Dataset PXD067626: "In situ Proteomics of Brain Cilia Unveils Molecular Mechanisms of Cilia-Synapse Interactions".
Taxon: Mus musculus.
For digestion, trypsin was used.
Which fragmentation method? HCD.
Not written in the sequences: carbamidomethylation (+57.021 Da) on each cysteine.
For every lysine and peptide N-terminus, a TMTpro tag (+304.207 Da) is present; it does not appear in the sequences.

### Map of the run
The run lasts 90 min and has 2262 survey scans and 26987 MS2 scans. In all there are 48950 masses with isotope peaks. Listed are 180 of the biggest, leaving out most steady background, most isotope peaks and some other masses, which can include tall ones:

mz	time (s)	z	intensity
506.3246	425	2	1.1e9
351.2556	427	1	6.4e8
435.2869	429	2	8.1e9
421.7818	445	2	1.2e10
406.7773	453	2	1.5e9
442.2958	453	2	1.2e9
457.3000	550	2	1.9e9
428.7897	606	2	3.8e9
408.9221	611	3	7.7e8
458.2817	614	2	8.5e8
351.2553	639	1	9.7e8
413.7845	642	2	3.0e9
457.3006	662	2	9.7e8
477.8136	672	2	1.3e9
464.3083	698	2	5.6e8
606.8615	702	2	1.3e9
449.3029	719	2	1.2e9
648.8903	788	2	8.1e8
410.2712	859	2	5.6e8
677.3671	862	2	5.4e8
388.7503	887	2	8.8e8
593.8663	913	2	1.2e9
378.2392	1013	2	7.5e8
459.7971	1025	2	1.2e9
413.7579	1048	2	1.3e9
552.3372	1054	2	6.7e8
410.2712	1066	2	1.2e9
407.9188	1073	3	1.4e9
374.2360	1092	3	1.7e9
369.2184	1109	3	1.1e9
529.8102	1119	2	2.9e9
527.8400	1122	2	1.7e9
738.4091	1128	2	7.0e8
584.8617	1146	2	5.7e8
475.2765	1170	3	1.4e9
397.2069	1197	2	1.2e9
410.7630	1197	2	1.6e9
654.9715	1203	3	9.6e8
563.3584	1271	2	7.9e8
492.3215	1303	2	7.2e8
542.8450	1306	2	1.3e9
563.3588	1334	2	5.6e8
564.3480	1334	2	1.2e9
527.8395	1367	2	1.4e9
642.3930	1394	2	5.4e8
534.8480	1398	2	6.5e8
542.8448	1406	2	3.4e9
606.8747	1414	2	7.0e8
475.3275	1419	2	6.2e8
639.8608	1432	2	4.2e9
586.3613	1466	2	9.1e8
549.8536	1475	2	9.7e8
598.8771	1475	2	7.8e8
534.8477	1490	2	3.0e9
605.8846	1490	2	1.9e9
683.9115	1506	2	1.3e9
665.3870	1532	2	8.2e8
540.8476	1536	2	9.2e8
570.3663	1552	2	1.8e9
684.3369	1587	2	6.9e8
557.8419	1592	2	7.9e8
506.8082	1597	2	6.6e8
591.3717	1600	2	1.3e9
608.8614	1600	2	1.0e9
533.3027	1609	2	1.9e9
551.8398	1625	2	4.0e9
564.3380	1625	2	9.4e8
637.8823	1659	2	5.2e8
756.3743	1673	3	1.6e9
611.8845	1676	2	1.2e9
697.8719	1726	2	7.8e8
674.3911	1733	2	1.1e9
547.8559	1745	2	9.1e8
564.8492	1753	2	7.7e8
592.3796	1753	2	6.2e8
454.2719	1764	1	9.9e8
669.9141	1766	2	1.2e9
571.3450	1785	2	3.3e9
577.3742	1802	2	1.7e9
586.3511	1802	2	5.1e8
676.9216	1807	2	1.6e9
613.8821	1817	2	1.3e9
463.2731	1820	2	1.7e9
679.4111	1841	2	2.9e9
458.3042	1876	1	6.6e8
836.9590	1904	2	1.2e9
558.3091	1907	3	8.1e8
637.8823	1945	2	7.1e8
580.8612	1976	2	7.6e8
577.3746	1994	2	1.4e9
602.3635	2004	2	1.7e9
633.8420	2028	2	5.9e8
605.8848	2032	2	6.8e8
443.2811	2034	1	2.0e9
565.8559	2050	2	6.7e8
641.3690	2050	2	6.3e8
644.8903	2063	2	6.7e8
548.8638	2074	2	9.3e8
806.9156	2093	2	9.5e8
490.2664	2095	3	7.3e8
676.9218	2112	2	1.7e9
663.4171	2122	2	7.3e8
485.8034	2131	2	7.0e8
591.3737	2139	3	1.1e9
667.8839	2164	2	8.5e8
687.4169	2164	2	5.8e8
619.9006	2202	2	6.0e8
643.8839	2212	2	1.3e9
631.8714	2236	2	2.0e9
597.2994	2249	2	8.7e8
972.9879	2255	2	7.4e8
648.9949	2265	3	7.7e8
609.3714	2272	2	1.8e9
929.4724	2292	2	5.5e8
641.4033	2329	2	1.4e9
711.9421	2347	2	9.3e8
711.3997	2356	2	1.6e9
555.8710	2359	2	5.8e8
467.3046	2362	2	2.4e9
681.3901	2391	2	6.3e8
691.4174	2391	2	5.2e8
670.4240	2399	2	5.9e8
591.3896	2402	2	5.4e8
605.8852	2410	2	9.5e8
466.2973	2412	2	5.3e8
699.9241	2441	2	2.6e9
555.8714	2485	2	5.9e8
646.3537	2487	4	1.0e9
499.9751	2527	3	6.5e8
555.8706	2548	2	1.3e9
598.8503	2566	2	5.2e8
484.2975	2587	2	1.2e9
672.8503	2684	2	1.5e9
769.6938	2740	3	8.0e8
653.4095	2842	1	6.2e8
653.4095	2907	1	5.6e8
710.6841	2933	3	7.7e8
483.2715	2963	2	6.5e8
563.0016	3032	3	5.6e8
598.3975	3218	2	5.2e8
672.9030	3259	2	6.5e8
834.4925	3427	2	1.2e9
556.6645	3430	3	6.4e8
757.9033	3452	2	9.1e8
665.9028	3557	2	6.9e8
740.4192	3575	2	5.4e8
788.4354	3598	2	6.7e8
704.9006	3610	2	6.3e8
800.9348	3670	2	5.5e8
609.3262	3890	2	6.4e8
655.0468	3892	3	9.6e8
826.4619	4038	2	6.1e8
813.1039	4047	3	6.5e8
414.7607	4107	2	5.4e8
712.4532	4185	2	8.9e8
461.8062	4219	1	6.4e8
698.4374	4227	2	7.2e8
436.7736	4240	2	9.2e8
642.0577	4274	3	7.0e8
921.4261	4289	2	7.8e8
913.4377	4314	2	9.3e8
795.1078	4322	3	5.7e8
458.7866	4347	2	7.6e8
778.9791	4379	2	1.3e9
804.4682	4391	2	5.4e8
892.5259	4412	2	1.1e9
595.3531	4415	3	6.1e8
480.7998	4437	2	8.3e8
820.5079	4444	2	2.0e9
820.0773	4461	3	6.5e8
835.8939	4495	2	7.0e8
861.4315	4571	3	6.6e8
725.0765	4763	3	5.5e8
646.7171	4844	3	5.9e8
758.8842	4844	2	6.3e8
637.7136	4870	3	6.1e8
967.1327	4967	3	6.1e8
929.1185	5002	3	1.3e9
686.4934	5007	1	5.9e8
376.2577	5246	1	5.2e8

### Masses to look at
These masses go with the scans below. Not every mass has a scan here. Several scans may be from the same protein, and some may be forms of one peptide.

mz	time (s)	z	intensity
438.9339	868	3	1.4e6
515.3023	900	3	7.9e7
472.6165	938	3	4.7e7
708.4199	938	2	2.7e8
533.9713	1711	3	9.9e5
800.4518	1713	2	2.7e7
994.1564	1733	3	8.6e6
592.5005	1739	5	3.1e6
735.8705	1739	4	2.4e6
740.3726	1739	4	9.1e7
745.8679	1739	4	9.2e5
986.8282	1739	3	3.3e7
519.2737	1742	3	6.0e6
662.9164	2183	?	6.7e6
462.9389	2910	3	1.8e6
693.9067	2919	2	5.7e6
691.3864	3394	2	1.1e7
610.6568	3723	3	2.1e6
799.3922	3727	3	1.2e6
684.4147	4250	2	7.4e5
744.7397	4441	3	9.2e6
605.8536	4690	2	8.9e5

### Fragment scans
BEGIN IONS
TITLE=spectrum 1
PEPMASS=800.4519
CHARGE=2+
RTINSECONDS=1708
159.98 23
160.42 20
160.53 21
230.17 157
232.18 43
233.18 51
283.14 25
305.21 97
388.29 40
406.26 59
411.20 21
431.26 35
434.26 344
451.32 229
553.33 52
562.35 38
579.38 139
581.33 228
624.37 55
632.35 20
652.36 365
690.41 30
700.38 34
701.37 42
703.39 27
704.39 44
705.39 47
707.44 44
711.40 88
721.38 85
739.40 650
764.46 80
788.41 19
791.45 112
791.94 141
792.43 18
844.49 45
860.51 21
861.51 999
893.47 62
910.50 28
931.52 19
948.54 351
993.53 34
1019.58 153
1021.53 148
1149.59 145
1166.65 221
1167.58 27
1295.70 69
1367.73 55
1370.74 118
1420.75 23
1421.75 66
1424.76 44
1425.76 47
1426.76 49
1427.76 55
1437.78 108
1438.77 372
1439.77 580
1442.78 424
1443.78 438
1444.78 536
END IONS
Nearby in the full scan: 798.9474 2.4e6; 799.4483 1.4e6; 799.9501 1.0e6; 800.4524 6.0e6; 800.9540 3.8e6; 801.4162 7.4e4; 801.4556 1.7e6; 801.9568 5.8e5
Best candidate: EFASPGQQK
P(correct): 0.99
Alternatives: n/a
Fragment matches: 861.51 -> y(5)+; 739.40 -> b(4)+; 652.36 -> b(3)+; 948.54 -> y(6)+; 434.26 -> b(1)+; 451.32 -> y(1)+; 581.33 -> b(2)+; 1166.65 -> y(8)+; 1019.58 -> y(7)+; 1021.53 -> b(7)+; 1149.59 -> b(8)+; 791.94 -> parent-NH3++; 579.38 -> y(2)+; 791.45 -> parent-H2O++; 305.21 -> whole tag; 711.40 -> a(4)+; 721.38 -> b(4)-H2O+; 764.46 -> y(4)+; 893.47 -> b(6)+; 406.26 -> a(1)+; 624.37 -> a(3)+; 553.33 -> a(2)+; 844.49 -> y(5)-NH3+; 707.44 -> y(3)+; 562.35 -> y(2)-NH3+; 431.26 -> y(5)++; 993.53 -> a(7)+; 690.41 -> y(3)-NH3+; 283.14 -> internal PGQ; 411.20 -> internal PGQQ; 931.52 -> y(6)-NH3+

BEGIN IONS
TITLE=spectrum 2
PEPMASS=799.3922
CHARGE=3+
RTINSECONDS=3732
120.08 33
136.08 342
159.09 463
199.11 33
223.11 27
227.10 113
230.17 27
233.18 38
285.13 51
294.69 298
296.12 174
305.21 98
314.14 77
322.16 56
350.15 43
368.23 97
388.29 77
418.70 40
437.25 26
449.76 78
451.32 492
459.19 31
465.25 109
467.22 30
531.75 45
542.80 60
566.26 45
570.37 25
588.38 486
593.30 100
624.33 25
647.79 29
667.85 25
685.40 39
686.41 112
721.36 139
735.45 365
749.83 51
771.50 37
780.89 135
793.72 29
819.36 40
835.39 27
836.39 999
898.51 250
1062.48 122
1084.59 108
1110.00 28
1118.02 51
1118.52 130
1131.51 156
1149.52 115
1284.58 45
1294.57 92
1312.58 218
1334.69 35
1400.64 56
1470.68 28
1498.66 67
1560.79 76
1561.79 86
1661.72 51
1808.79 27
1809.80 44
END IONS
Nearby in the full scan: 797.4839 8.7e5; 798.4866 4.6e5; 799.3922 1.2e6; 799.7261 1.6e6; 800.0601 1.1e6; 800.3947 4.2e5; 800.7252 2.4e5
Best candidate: CQQDPESYWYFHK
P(correct): 0.99
Alternatives: n/a
Fragment matches: 836.39 -> b(4)+; 451.32 -> y(1)+; 588.38 -> y(2)+; 159.09 -> imm(W); 735.45 -> y(3)+; 136.08 -> imm(Y); 294.69 -> y(2)++; 898.51 -> y(4)+; 1312.58 -> b(8)+; 296.12 -> internal PES-H2O; 1131.51 -> b(7)-H2O+; 721.36 -> b(3)+; 780.89 -> y(9)++; 1062.48 -> b(6)+; 1149.52 -> b(7)+; 227.10 -> internal PE; 465.25 -> b(1)+; 1084.59 -> y(5)+; 593.30 -> b(2)+; 305.21 -> whole tag; 368.23 -> y(3)++; 1294.57 -> b(8)-H2O+; 1561.79 -> y(9)+ isotope; 449.76 -> y(4)++; 314.14 -> internal PES; 1560.79 -> y(9)+; 1498.66 -> b(9)+; 542.80 -> y(5)++; 322.16 -> internal YW-CO; 285.13 -> internal FH; 1661.72 -> b(10)+; 1284.58 -> a(8)+; 1809.80 -> b(11)+ isotope; 350.15 -> internal YW; 819.36 -> b(4)-NH3+; 1334.69 -> y(7)+; 199.11 -> internal PE-CO; 120.08 -> imm(F); 793.72 -> parent-NH3+++; 1808.79 -> b(11)+; 437.25 -> a(1)+; 667.85 -> y(7)++; 624.33 -> y(6)++; 570.37 -> y(2)-H2O+

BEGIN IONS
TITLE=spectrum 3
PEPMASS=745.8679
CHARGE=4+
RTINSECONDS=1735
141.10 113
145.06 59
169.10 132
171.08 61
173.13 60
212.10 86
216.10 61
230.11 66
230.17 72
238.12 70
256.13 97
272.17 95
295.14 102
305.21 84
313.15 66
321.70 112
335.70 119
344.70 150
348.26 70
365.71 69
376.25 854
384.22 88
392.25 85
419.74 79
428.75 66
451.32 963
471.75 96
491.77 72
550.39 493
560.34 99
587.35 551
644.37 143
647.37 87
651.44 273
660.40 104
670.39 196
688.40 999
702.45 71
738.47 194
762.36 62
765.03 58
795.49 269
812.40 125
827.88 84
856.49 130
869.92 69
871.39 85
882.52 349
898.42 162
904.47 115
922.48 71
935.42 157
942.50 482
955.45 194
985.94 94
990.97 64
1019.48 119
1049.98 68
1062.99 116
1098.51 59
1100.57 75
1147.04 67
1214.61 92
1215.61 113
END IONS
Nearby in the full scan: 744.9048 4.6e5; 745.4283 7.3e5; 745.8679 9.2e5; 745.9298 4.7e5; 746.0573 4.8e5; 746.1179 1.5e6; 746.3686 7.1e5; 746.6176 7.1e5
Best candidate: APNTPASGANGDGSMSQTQSGSTVK + a sodium ion in place of a proton (+21.982 Da) (site open)
P(correct): 0.90
Alternatives: n/a
Fragment matches: 688.40 -> b(4)+; 451.32 -> y(1)+; 376.25 -> b(1)+; 587.35 -> b(3)+; 550.39 -> y(2)+; 882.52 -> y(6)+; 651.44 -> y(3)+; 795.49 -> y(5)+; 670.39 -> b(4)-H2O+; 955.45 -> y(16)++; 738.47 -> y(4)+; 898.42 -> y(15)++; 169.10 -> internal PA; 856.49 -> b(6)+; 1019.48 -> y(18)++; 1062.99 -> y(19)++; 141.10 -> internal PA-CO; 660.40 -> a(4)+; 295.14 -> internal PNT-H2O; 256.13 -> internal PAS; 212.10 -> internal PN; 305.21 -> whole tag; 348.26 -> a(1)+; 238.12 -> internal PAS-H2O; 869.92 -> y(14)++; 1147.04 -> y(21)++; 313.15 -> internal PNT; 230.11 -> internal QT; 990.97 -> y(17)++; 216.10 -> internal NT; 145.06 -> internal SG; 1098.51 -> y(20)++

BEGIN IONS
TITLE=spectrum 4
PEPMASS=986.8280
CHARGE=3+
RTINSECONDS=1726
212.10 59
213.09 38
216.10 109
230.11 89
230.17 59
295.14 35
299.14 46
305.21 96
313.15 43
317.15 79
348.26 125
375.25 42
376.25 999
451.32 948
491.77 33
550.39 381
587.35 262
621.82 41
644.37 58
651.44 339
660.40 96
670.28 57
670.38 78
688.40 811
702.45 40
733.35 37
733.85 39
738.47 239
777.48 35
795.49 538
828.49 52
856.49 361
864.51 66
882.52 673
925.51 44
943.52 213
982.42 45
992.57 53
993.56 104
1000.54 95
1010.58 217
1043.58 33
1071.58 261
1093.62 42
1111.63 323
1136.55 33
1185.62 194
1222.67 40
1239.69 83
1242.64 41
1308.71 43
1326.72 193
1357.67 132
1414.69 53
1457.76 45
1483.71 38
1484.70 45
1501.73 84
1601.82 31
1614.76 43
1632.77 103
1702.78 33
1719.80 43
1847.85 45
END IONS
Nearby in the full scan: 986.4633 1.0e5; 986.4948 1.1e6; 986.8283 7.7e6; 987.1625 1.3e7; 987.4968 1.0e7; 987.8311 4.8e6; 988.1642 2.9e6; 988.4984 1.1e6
Relative to scan 3, the neutral mass is about 21.98 Da lighter. Shared peaks include scan 3's b(4)+, b(6)+, y(1)+, y(2)+, y(3)+, y(4)+, y(5)+ and y(6)+.
Best candidate: APNTPASGANGDGSMSQTQSGSTVK
P(correct): 0.99
Alternatives: n/a
Fragment matches: 376.25 -> b(1)+; 451.32 -> y(1)+; 688.40 -> b(4)+; 882.52 -> y(6)+; 795.49 -> y(5)+; 550.39 -> y(2)+; 856.49 -> b(6)+; 651.44 -> y(3)+; 1111.63 -> y(8)+; 587.35 -> b(3)+; 1071.58 -> b(9)+; 738.47 -> y(4)+; 1010.58 -> y(7)+; 943.52 -> b(7)+; 1185.62 -> b(10)+; 1326.72 -> y(10)+; 1357.67 -> b(12)+; 348.26 -> a(1)+; 216.10 -> internal NT; 993.56 -> y(7)-NH3+; 1632.77 -> b(15)+; 305.21 -> whole tag; 660.40 -> a(4)+; 1000.54 -> b(8)+; 230.11 -> internal QT; 1501.73 -> b(14)+; 1239.69 -> y(9)+; 317.15 -> internal SQT; 670.38 -> b(4)-H2O+; 864.51 -> y(6)-H2O+; 212.10 -> internal PN; 992.57 -> y(7)-H2O+; 1414.69 -> b(13)+; 828.49 -> a(6)+; 299.14 -> internal SQT-H2O; 1847.85 -> b(17)+; 1457.76 -> y(11)+; 1484.70 -> b(14)-NH3+; 925.51 -> b(7)-H2O+; 1614.76 -> b(15)-H2O+; 313.15 -> internal PNT; 1719.80 -> b(16)+; 1308.71 -> y(10)-H2O+; 1093.62 -> y(8)-H2O+; 1242.64 -> b(11)+; 1222.67 -> y(9)-NH3+; 1483.71 -> b(14)-H2O+; 777.48 -> y(5)-H2O+; 295.14 -> internal PNT-H2O; 1043.58 -> a(9)+; 1702.78 -> b(16)-NH3+; 1601.82 -> y(13)+

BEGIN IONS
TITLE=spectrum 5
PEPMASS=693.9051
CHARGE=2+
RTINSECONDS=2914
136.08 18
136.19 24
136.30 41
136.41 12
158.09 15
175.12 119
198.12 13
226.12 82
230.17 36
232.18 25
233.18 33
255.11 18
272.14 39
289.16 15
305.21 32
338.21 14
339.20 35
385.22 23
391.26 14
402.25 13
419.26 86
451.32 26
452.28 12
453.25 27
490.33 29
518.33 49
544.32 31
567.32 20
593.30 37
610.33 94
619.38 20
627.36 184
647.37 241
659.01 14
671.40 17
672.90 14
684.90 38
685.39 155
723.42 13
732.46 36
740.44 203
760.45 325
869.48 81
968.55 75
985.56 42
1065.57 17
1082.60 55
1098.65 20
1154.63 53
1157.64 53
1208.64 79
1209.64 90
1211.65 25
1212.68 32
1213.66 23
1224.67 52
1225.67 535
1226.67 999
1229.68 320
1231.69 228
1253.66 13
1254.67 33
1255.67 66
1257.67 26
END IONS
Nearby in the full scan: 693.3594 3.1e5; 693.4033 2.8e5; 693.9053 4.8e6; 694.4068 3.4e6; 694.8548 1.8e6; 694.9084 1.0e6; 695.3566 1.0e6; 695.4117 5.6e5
Best candidate: NVEIPQLNR
P(correct): 0.99
Alternatives: n/a
Fragment matches: 760.45 -> b(4)+; 647.37 -> b(3)+; 740.44 -> y(6)+; 627.36 -> y(5)+; 685.39 -> parent-NH3++; 175.12 -> y(1)+; 610.33 -> y(5)-NH3+; 419.26 -> b(1)+; 869.48 -> y(7)+; 968.55 -> y(8)+; 518.33 -> b(2)+; 985.56 -> b(6)+; 272.14 -> y(2)-NH3+; 684.90 -> parent-H2O++; 732.46 -> a(4)+; 339.20 -> internal IPQ; 305.21 -> whole tag; 490.33 -> a(2)+; 453.25 -> internal PQLN; 385.22 -> y(3)-NH3+; 619.38 -> a(3)+; 1098.65 -> b(7)+; 158.09 -> y(1)-NH3+; 289.16 -> y(2)+; 391.26 -> a(1)+; 402.25 -> y(3)+; 723.42 -> y(6)-NH3+; 452.28 -> internal IPQL

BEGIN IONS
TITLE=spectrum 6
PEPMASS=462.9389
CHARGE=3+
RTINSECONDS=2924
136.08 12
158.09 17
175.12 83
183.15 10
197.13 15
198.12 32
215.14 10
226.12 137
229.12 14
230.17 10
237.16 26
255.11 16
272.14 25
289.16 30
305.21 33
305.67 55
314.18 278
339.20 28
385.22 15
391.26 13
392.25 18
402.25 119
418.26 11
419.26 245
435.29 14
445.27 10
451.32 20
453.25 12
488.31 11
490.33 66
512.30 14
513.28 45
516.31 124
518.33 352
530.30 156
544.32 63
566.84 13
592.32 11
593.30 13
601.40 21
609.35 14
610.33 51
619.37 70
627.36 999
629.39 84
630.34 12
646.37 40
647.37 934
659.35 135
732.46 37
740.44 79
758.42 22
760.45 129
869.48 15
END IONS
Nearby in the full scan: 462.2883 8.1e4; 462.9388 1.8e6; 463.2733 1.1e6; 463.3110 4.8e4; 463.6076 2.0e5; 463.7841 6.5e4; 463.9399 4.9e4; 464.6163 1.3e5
The same neutral mass as scan 5, in a different charge state and at about the same time. Shared peaks include scan 5's b(3)+, b(4)+, y(1)+, y(2)+, y(3)+, y(5)+, y(6)+ and y(7)+.
Best candidate: NVEIPQLNR
P(correct): 0.99
Alternatives: n/a
Fragment matches: 627.36 -> y(5)+; 647.37 -> b(3)+; 518.33 -> b(2)+; 314.18 -> y(5)++; 419.26 -> b(1)+; 530.30 -> y(4)+; 226.12 -> internal PQ; 760.45 -> b(4)+; 402.25 -> y(3)+; 175.12 -> y(1)+; 740.44 -> y(6)+; 619.37 -> a(3)+; 490.33 -> a(2)+; 305.67 -> y(5)-NH3++; 610.33 -> y(5)-NH3+; 513.28 -> y(4)-NH3+; 732.46 -> a(4)+; 305.21 -> whole tag; 198.12 -> internal PQ-CO; 289.16 -> y(2)+; 339.20 -> internal IPQ; 272.14 -> y(2)-NH3+; 158.09 -> y(1)-NH3+; 385.22 -> y(3)-NH3+; 869.48 -> y(7)+; 229.12 -> internal VE; 512.30 -> y(4)-H2O+; 391.26 -> a(1)+; 453.25 -> internal PQLN; 630.34 -> b(3)-NH3+

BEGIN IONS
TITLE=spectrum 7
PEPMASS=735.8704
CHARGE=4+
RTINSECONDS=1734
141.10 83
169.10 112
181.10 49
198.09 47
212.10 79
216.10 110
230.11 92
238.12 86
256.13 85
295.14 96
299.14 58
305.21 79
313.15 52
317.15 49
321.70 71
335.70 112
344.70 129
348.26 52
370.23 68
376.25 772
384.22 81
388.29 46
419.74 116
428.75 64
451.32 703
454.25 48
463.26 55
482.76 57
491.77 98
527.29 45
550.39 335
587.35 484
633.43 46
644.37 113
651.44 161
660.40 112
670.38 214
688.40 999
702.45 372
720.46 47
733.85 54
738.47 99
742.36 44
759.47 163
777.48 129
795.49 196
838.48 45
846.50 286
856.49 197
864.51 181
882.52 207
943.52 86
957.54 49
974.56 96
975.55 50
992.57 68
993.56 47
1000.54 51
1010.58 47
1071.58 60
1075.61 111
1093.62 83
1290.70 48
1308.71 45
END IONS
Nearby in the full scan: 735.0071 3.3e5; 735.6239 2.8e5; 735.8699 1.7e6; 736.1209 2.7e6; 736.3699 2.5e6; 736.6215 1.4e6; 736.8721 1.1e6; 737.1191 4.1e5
Best candidate: unassigned

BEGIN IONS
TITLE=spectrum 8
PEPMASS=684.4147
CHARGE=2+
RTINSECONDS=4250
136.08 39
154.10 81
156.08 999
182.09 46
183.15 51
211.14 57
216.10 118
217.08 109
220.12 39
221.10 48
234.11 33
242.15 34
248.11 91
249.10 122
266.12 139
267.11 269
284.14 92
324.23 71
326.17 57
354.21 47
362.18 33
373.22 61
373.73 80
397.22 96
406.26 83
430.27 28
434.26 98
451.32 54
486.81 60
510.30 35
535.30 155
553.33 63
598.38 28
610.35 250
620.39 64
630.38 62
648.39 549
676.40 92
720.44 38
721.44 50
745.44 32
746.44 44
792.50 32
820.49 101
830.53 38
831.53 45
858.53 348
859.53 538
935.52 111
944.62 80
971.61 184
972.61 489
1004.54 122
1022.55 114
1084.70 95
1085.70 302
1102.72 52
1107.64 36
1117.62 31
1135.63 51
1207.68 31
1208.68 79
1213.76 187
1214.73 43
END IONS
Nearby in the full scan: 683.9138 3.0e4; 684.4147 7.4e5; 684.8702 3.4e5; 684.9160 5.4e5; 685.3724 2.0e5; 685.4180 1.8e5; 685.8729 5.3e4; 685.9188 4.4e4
Best candidate: ETLPLLLQH
P(correct): 0.99
Alternatives: n/a
Fragment matches: 156.08 -> y(1)+; 648.39 -> b(3)+; 858.53 -> b(5)+; 267.11 -> y(2)-NH3+; 971.61 -> b(6)+; 535.30 -> b(2)+; 266.12 -> y(2)-H2O+; 434.26 -> b(1)+; 397.22 -> y(3)+; 1084.70 -> b(7)+; 284.14 -> y(2)+; 406.26 -> a(1)+; 324.23 -> internal LPL; 620.39 -> a(3)+; 630.38 -> b(3)-H2O+; 211.14 -> internal LP; 183.15 -> internal LP-CO; 720.44 -> y(6)+; 830.53 -> a(5)+; 510.30 -> y(4)+; 242.15 -> internal LQ; 745.44 -> b(4)+

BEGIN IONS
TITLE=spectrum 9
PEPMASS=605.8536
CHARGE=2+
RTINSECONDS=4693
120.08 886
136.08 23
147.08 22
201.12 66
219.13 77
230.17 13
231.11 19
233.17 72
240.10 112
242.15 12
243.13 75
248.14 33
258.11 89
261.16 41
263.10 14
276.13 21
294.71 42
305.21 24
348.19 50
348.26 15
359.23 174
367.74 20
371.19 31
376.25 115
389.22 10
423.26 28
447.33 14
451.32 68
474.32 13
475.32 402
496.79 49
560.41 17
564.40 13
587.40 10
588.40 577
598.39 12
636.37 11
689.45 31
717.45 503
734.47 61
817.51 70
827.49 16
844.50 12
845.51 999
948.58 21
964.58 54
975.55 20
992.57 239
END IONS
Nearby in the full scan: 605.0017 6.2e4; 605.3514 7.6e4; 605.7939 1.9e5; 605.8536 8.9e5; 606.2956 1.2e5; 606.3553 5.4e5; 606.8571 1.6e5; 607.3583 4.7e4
Best candidate: AVLEQFLS
P(correct): 0.99
Alternatives: n/a
Fragment matches: 845.51 -> b(5)+; 120.08 -> imm(F); 588.40 -> b(3)+; 717.45 -> b(4)+; 475.32 -> b(2)+; 992.57 -> b(6)+; 376.25 -> b(1)+; 240.10 -> internal EQ-H2O; 258.11 -> internal EQ; 219.13 -> y(2)+; 243.13 -> internal LE; 233.17 -> internal FL-CO; 817.51 -> a(5)+; 201.12 -> y(2)-H2O+; 964.58 -> a(6)+; 348.19 -> y(3)-H2O+; 261.16 -> internal FL; 248.14 -> internal QF-CO; 689.45 -> a(4)+; 371.19 -> internal LEQ; 305.21 -> whole tag; 276.13 -> internal QF; 975.55 -> b(6)-NH3+; 560.41 -> a(3)+; 827.49 -> b(5)-H2O+; 348.26 -> a(1)+; 447.33 -> a(2)+; 389.22 -> internal QFL

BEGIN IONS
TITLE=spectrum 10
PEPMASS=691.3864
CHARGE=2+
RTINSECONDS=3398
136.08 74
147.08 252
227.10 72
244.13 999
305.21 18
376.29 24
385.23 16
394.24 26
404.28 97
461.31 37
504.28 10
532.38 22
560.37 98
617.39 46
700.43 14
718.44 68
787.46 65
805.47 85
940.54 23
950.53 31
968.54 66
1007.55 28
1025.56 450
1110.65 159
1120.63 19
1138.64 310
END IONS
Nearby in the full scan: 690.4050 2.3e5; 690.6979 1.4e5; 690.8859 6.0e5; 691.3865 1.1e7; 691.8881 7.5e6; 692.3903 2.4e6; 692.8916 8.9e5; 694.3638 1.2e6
Best candidate: VGVGTSYGLPQ
P(correct): 0.99
Alternatives: n/a
Fragment matches: 244.13 -> y(2)+; 1025.56 -> b(8)+; 1138.64 -> b(9)+; 147.08 -> y(1)+; 1110.65 -> a(9)+; 560.37 -> b(3)+; 404.28 -> b(1)+; 805.47 -> b(6)+; 136.08 -> imm(Y); 227.10 -> y(2)-NH3+; 718.44 -> b(5)+; 968.54 -> b(7)+; 787.46 -> b(6)-H2O+; 617.39 -> b(4)+; 461.31 -> b(2)+; 950.53 -> b(7)-H2O+; 1007.55 -> b(8)-H2O+; 376.29 -> a(1)+; 940.54 -> a(7)+; 532.38 -> a(3)+; 1120.63 -> b(9)-H2O+; 305.21 -> whole tag; 700.43 -> b(5)-H2O+

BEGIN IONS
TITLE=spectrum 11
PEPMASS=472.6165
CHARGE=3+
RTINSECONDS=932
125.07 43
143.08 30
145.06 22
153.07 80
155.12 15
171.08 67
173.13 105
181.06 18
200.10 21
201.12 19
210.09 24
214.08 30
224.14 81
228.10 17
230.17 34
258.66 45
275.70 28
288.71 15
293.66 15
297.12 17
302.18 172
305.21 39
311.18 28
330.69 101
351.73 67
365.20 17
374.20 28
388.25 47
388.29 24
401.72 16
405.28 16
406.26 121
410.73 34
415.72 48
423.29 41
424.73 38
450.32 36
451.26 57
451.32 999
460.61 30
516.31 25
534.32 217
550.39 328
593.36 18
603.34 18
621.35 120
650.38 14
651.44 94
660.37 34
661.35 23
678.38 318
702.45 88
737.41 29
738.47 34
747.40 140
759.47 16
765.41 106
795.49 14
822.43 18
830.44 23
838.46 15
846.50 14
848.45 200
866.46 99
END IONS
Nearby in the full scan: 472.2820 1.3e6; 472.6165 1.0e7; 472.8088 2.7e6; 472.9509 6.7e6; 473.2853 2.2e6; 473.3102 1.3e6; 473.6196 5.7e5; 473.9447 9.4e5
Relative to scan 4, the neutral mass is about 1542.63 Da lighter. Shared peaks include scan 4's y(1)+, y(2)+, y(3)+, y(4)+ and y(5)+.
Best candidate: TQSGSTVK
P(correct): 0.99
Alternatives: n/a
Fragment matches: 451.32 -> y(1)+; 550.39 -> y(2)+; 678.38 -> b(4)+; 534.32 -> b(2)+; 848.45 -> b(6)-H2O+; 747.40 -> b(5)-H2O+; 406.26 -> b(1)+; 621.35 -> b(3)+; 765.41 -> b(5)+; 173.13 -> internal TV-CO; 866.46 -> b(6)+; 651.44 -> y(3)+; 305.21 -> whole tag; 660.37 -> b(4)-H2O+; 738.47 -> y(4)+; 737.41 -> a(5)+; 275.70 -> y(2)++; 516.31 -> b(2)-H2O+; 661.35 -> b(4)-NH3+; 145.06 -> internal SG; 201.12 -> internal TV; 593.36 -> a(3)+; 603.34 -> b(3)-H2O+; 838.46 -> a(6)+; 650.38 -> a(4)+; 795.49 -> y(5)+

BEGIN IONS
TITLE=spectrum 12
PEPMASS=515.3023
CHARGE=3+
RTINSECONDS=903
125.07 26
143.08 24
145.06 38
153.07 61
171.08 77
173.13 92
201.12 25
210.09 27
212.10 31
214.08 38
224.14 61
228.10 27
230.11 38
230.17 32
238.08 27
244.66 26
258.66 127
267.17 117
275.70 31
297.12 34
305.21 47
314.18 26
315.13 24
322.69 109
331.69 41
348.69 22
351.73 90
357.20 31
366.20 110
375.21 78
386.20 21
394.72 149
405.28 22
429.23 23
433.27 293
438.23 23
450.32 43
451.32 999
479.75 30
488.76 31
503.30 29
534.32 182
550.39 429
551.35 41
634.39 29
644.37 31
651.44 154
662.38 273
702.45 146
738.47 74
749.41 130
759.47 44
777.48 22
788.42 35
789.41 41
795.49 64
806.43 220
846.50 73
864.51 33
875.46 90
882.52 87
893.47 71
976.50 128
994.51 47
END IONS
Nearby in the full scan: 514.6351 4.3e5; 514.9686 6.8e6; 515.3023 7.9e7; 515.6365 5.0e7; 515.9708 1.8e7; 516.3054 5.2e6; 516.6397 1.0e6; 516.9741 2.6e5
Relative to scan 11, the neutral mass is about 128.06 Da heavier. The peaks in common include scan 11's y(1)+, y(2)+, y(2)++, y(3)+, y(4)+ and y(5)+. Moved by the same mass: that scan's b(1)+ to 534.32 (b(2)+ here), b(2)+ to 662.38 (b(3)+ here), b(3)+ to 749.41 (b(4)+ here), b(4)+ to 806.43 (b(5)+ here), b(5)+ to 893.47 (b(6)+ here).
Best candidate: QTQSGSTVK
P(correct): 0.99
Alternatives: n/a
Fragment matches: 451.32 -> y(1)+; 550.39 -> y(2)+; 433.27 -> b(1)+; 662.38 -> b(3)+; 806.43 -> b(5)+; 534.32 -> b(2)+; 651.44 -> y(3)+; 749.41 -> b(4)+; 976.50 -> b(7)-H2O+; 173.13 -> internal TV-CO; 875.46 -> b(6)-H2O+; 882.52 -> y(6)+; 738.47 -> y(4)+; 893.47 -> b(6)+; 795.49 -> y(5)+; 305.21 -> whole tag; 994.51 -> b(7)+; 789.41 -> b(5)-NH3+; 145.06 -> internal SG; 230.11 -> internal TQ; 788.42 -> b(5)-H2O+; 864.51 -> y(6)-H2O+; 644.37 -> b(3)-H2O+; 275.70 -> y(2)++; 212.10 -> internal TQ-H2O; 634.39 -> a(3)+; 201.12 -> internal TV; 777.48 -> y(5)-H2O+; 405.28 -> a(1)+

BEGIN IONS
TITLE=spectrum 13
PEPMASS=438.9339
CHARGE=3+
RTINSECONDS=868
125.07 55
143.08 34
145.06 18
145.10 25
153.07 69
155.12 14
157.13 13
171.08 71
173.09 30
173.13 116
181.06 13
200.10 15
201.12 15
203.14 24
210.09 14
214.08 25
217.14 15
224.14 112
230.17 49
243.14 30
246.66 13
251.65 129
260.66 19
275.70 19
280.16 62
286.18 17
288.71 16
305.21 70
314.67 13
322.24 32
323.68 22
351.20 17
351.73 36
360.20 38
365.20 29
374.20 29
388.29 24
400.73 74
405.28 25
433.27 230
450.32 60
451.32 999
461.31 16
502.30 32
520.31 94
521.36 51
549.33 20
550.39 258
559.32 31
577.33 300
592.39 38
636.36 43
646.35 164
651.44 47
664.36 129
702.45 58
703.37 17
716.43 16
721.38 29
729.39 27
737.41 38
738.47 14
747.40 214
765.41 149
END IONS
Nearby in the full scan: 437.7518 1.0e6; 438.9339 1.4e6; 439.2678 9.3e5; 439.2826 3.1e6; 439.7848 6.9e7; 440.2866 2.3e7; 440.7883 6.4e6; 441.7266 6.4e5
Relative to scan 11, the neutral mass is about 101.05 Da lighter. The peaks in common include scan 11's y(1)+, y(2)+, y(2)++, y(3)+ and y(4)+. Shifted by that mass: scan 11's b(2)+ to 433.27 (b(1)+ here), b(3)+ to 520.31 (b(2)+ here), b(4)+ to 577.33 (b(3)+ here), b(5)+ to 664.36 (b(4)+ here), b(6)+ to 765.41 (b(5)+ here).
Best candidate: QSGSTVK
P(correct): 0.99
Alternatives: n/a
Fragment matches: 451.32 -> y(1)+; 577.33 -> b(3)+; 550.39 -> y(2)+; 433.27 -> b(1)+; 747.40 -> b(5)-H2O+; 646.35 -> b(4)-H2O+; 765.41 -> b(5)+; 664.36 -> b(4)+; 173.13 -> internal TV-CO; 520.31 -> b(2)+; 305.21 -> whole tag; 651.44 -> y(3)+; 636.36 -> a(4)+; 737.41 -> a(5)+; 502.30 -> b(2)-H2O+; 559.32 -> b(3)-H2O+; 405.28 -> a(1)+; 549.33 -> a(3)+; 275.70 -> y(2)++; 145.06 -> internal SG; 201.12 -> internal TV; 738.47 -> y(4)+

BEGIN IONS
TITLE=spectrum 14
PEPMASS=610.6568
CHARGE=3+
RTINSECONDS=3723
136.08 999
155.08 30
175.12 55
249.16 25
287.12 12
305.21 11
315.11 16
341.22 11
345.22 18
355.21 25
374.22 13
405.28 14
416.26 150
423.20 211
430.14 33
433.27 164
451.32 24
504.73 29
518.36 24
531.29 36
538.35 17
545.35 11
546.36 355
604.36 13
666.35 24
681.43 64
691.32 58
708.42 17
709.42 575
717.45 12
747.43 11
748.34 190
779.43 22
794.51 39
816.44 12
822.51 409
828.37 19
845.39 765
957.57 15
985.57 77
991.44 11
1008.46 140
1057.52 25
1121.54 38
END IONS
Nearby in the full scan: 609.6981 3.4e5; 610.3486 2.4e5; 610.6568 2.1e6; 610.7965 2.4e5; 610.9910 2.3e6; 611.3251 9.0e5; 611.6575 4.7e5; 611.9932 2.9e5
Best candidate: QLYIYPGCDAGIR
P(correct): 0.99
Alternatives: n/a
Fragment matches: 136.08 -> imm(Y); 845.39 -> y(8)+; 709.42 -> b(3)+; 822.51 -> b(4)+; 546.36 -> b(2)+; 423.20 -> y(8)++; 748.34 -> y(7)+; 433.27 -> b(1)+; 416.26 -> y(4)+; 1008.46 -> y(9)+; 985.57 -> b(5)+; 681.43 -> a(3)+; 691.32 -> y(6)+; 175.12 -> y(1)+; 794.51 -> a(4)+; 1121.54 -> y(10)+; 531.29 -> y(5)+; 430.14 -> internal PGCD; 155.08 -> internal PG; 504.73 -> y(9)++; 518.36 -> a(2)+; 828.37 -> y(8)-NH3+; 345.22 -> y(3)+; 315.11 -> internal PGC; 957.57 -> a(5)+; 405.28 -> a(1)+; 305.21 -> whole tag

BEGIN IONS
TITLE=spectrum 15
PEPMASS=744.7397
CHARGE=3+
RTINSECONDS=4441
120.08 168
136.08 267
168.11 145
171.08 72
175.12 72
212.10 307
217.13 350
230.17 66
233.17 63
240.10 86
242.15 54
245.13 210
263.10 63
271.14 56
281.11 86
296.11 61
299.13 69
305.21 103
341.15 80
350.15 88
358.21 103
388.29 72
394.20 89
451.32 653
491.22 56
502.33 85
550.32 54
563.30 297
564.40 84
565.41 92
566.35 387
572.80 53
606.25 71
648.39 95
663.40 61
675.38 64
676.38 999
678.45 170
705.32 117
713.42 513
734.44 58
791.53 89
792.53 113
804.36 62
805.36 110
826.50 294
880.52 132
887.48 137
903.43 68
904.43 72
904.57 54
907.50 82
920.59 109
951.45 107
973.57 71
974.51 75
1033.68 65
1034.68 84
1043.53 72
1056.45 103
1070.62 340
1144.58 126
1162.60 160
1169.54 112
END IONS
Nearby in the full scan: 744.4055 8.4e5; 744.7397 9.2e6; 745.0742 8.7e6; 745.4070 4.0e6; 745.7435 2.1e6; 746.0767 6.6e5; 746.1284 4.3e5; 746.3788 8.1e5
Best candidate: EELPNSSTPFLFDK
P(correct): 0.99
Alternatives: n/a
Fragment matches: 676.38 -> b(3)+; 451.32 -> y(1)+; 713.42 -> y(3)+; 566.35 -> y(2)+; 217.13 -> internal PF-CO; 1070.62 -> y(6)+; 212.10 -> internal PN; 563.30 -> b(2)+; 826.50 -> y(4)+; 245.13 -> internal PF; 120.08 -> imm(F); 1162.60 -> b(8)+; 887.48 -> b(5)+; 1144.58 -> b(8)-H2O+; 305.21 -> whole tag; 358.21 -> internal PFL; 648.39 -> a(3)+; 974.51 -> b(6)+; 1043.53 -> b(7)-H2O+; 973.57 -> y(5)+; 299.13 -> internal PNS; 263.10 -> internal FD

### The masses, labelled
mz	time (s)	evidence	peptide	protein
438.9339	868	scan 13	QSGSTVK	Protease 1 (P15636) of Achromobacter lyticus, a contaminant
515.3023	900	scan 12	QTQSGSTVK	Protease 1 (P15636) of Achromobacter lyticus, a contaminant
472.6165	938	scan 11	TQSGSTVK	Protease 1 (P15636) of Achromobacter lyticus, a contaminant
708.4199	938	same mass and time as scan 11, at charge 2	TQSGSTVK	Protease 1 (P15636) of Achromobacter lyticus, a contaminant
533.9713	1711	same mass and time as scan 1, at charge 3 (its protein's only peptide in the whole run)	EFASPGQQK	Tmem109 (rests on one peptide)
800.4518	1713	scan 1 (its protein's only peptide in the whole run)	EFASPGQQK	Tmem109 (rests on one peptide)
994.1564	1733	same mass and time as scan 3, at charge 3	APNTPASGANGDGSMSQTQSGSTVK with a sodium ion in place of a proton (+21.982 Da) (unlocalised)	Protease 1 (P15636) of Achromobacter lyticus, a contaminant
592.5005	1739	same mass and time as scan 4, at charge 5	APNTPASGANGDGSMSQTQSGSTVK	Protease 1 (P15636) of Achromobacter lyticus, a contaminant
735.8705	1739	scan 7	not assigned	-
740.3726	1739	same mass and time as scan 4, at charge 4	APNTPASGANGDGSMSQTQSGSTVK	Protease 1 (P15636) of Achromobacter lyticus, a contaminant
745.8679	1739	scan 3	APNTPASGANGDGSMSQTQSGSTVK and a sodium ion in place of a proton (+21.982 Da), position not fixed by the fragments	Protease 1 (P15636) of Achromobacter lyticus, a contaminant
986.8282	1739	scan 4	APNTPASGANGDGSMSQTQSGSTVK	Protease 1 (P15636) of Achromobacter lyticus, a contaminant
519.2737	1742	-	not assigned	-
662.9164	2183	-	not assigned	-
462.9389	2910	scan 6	NVEIPQLNR	Mms19
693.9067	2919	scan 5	NVEIPQLNR	Mms19
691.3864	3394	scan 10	VGVGTSYGLPQ	Nbea
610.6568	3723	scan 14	QLYIYPGCDAGIR	Nbea
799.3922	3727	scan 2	CQQDPESYWYFHK	Mms19
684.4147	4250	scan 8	ETLPLLLQH	Mms19
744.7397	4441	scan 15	EELPNSSTPFLFDK	Nbea
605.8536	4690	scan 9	AVLEQFLS	Nbea

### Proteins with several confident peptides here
- Scans 2, 5, 6 and 8: 3 peptides of MMS19 nucleotide excision repair protein homolog (Mms19, Q9D071). These scans cover residues 572-580, 610-622 and 729-737 of its 1031 residues.
- Scans 3, 4, 11, 12 and 13: 4 peptides of Protease 1 (P15636, Achromobacter lyticus), a common contaminant. These scans cover residues 287-311 of its 653 residues.
- Scans 9, 10, 14 and 15: 4 peptides of Neurobeachin (Nbea, Q9EPN1). These scans cover residues 559-566, 1127-1140, 2247-2257 and 2886-2898 of its 2936 residues.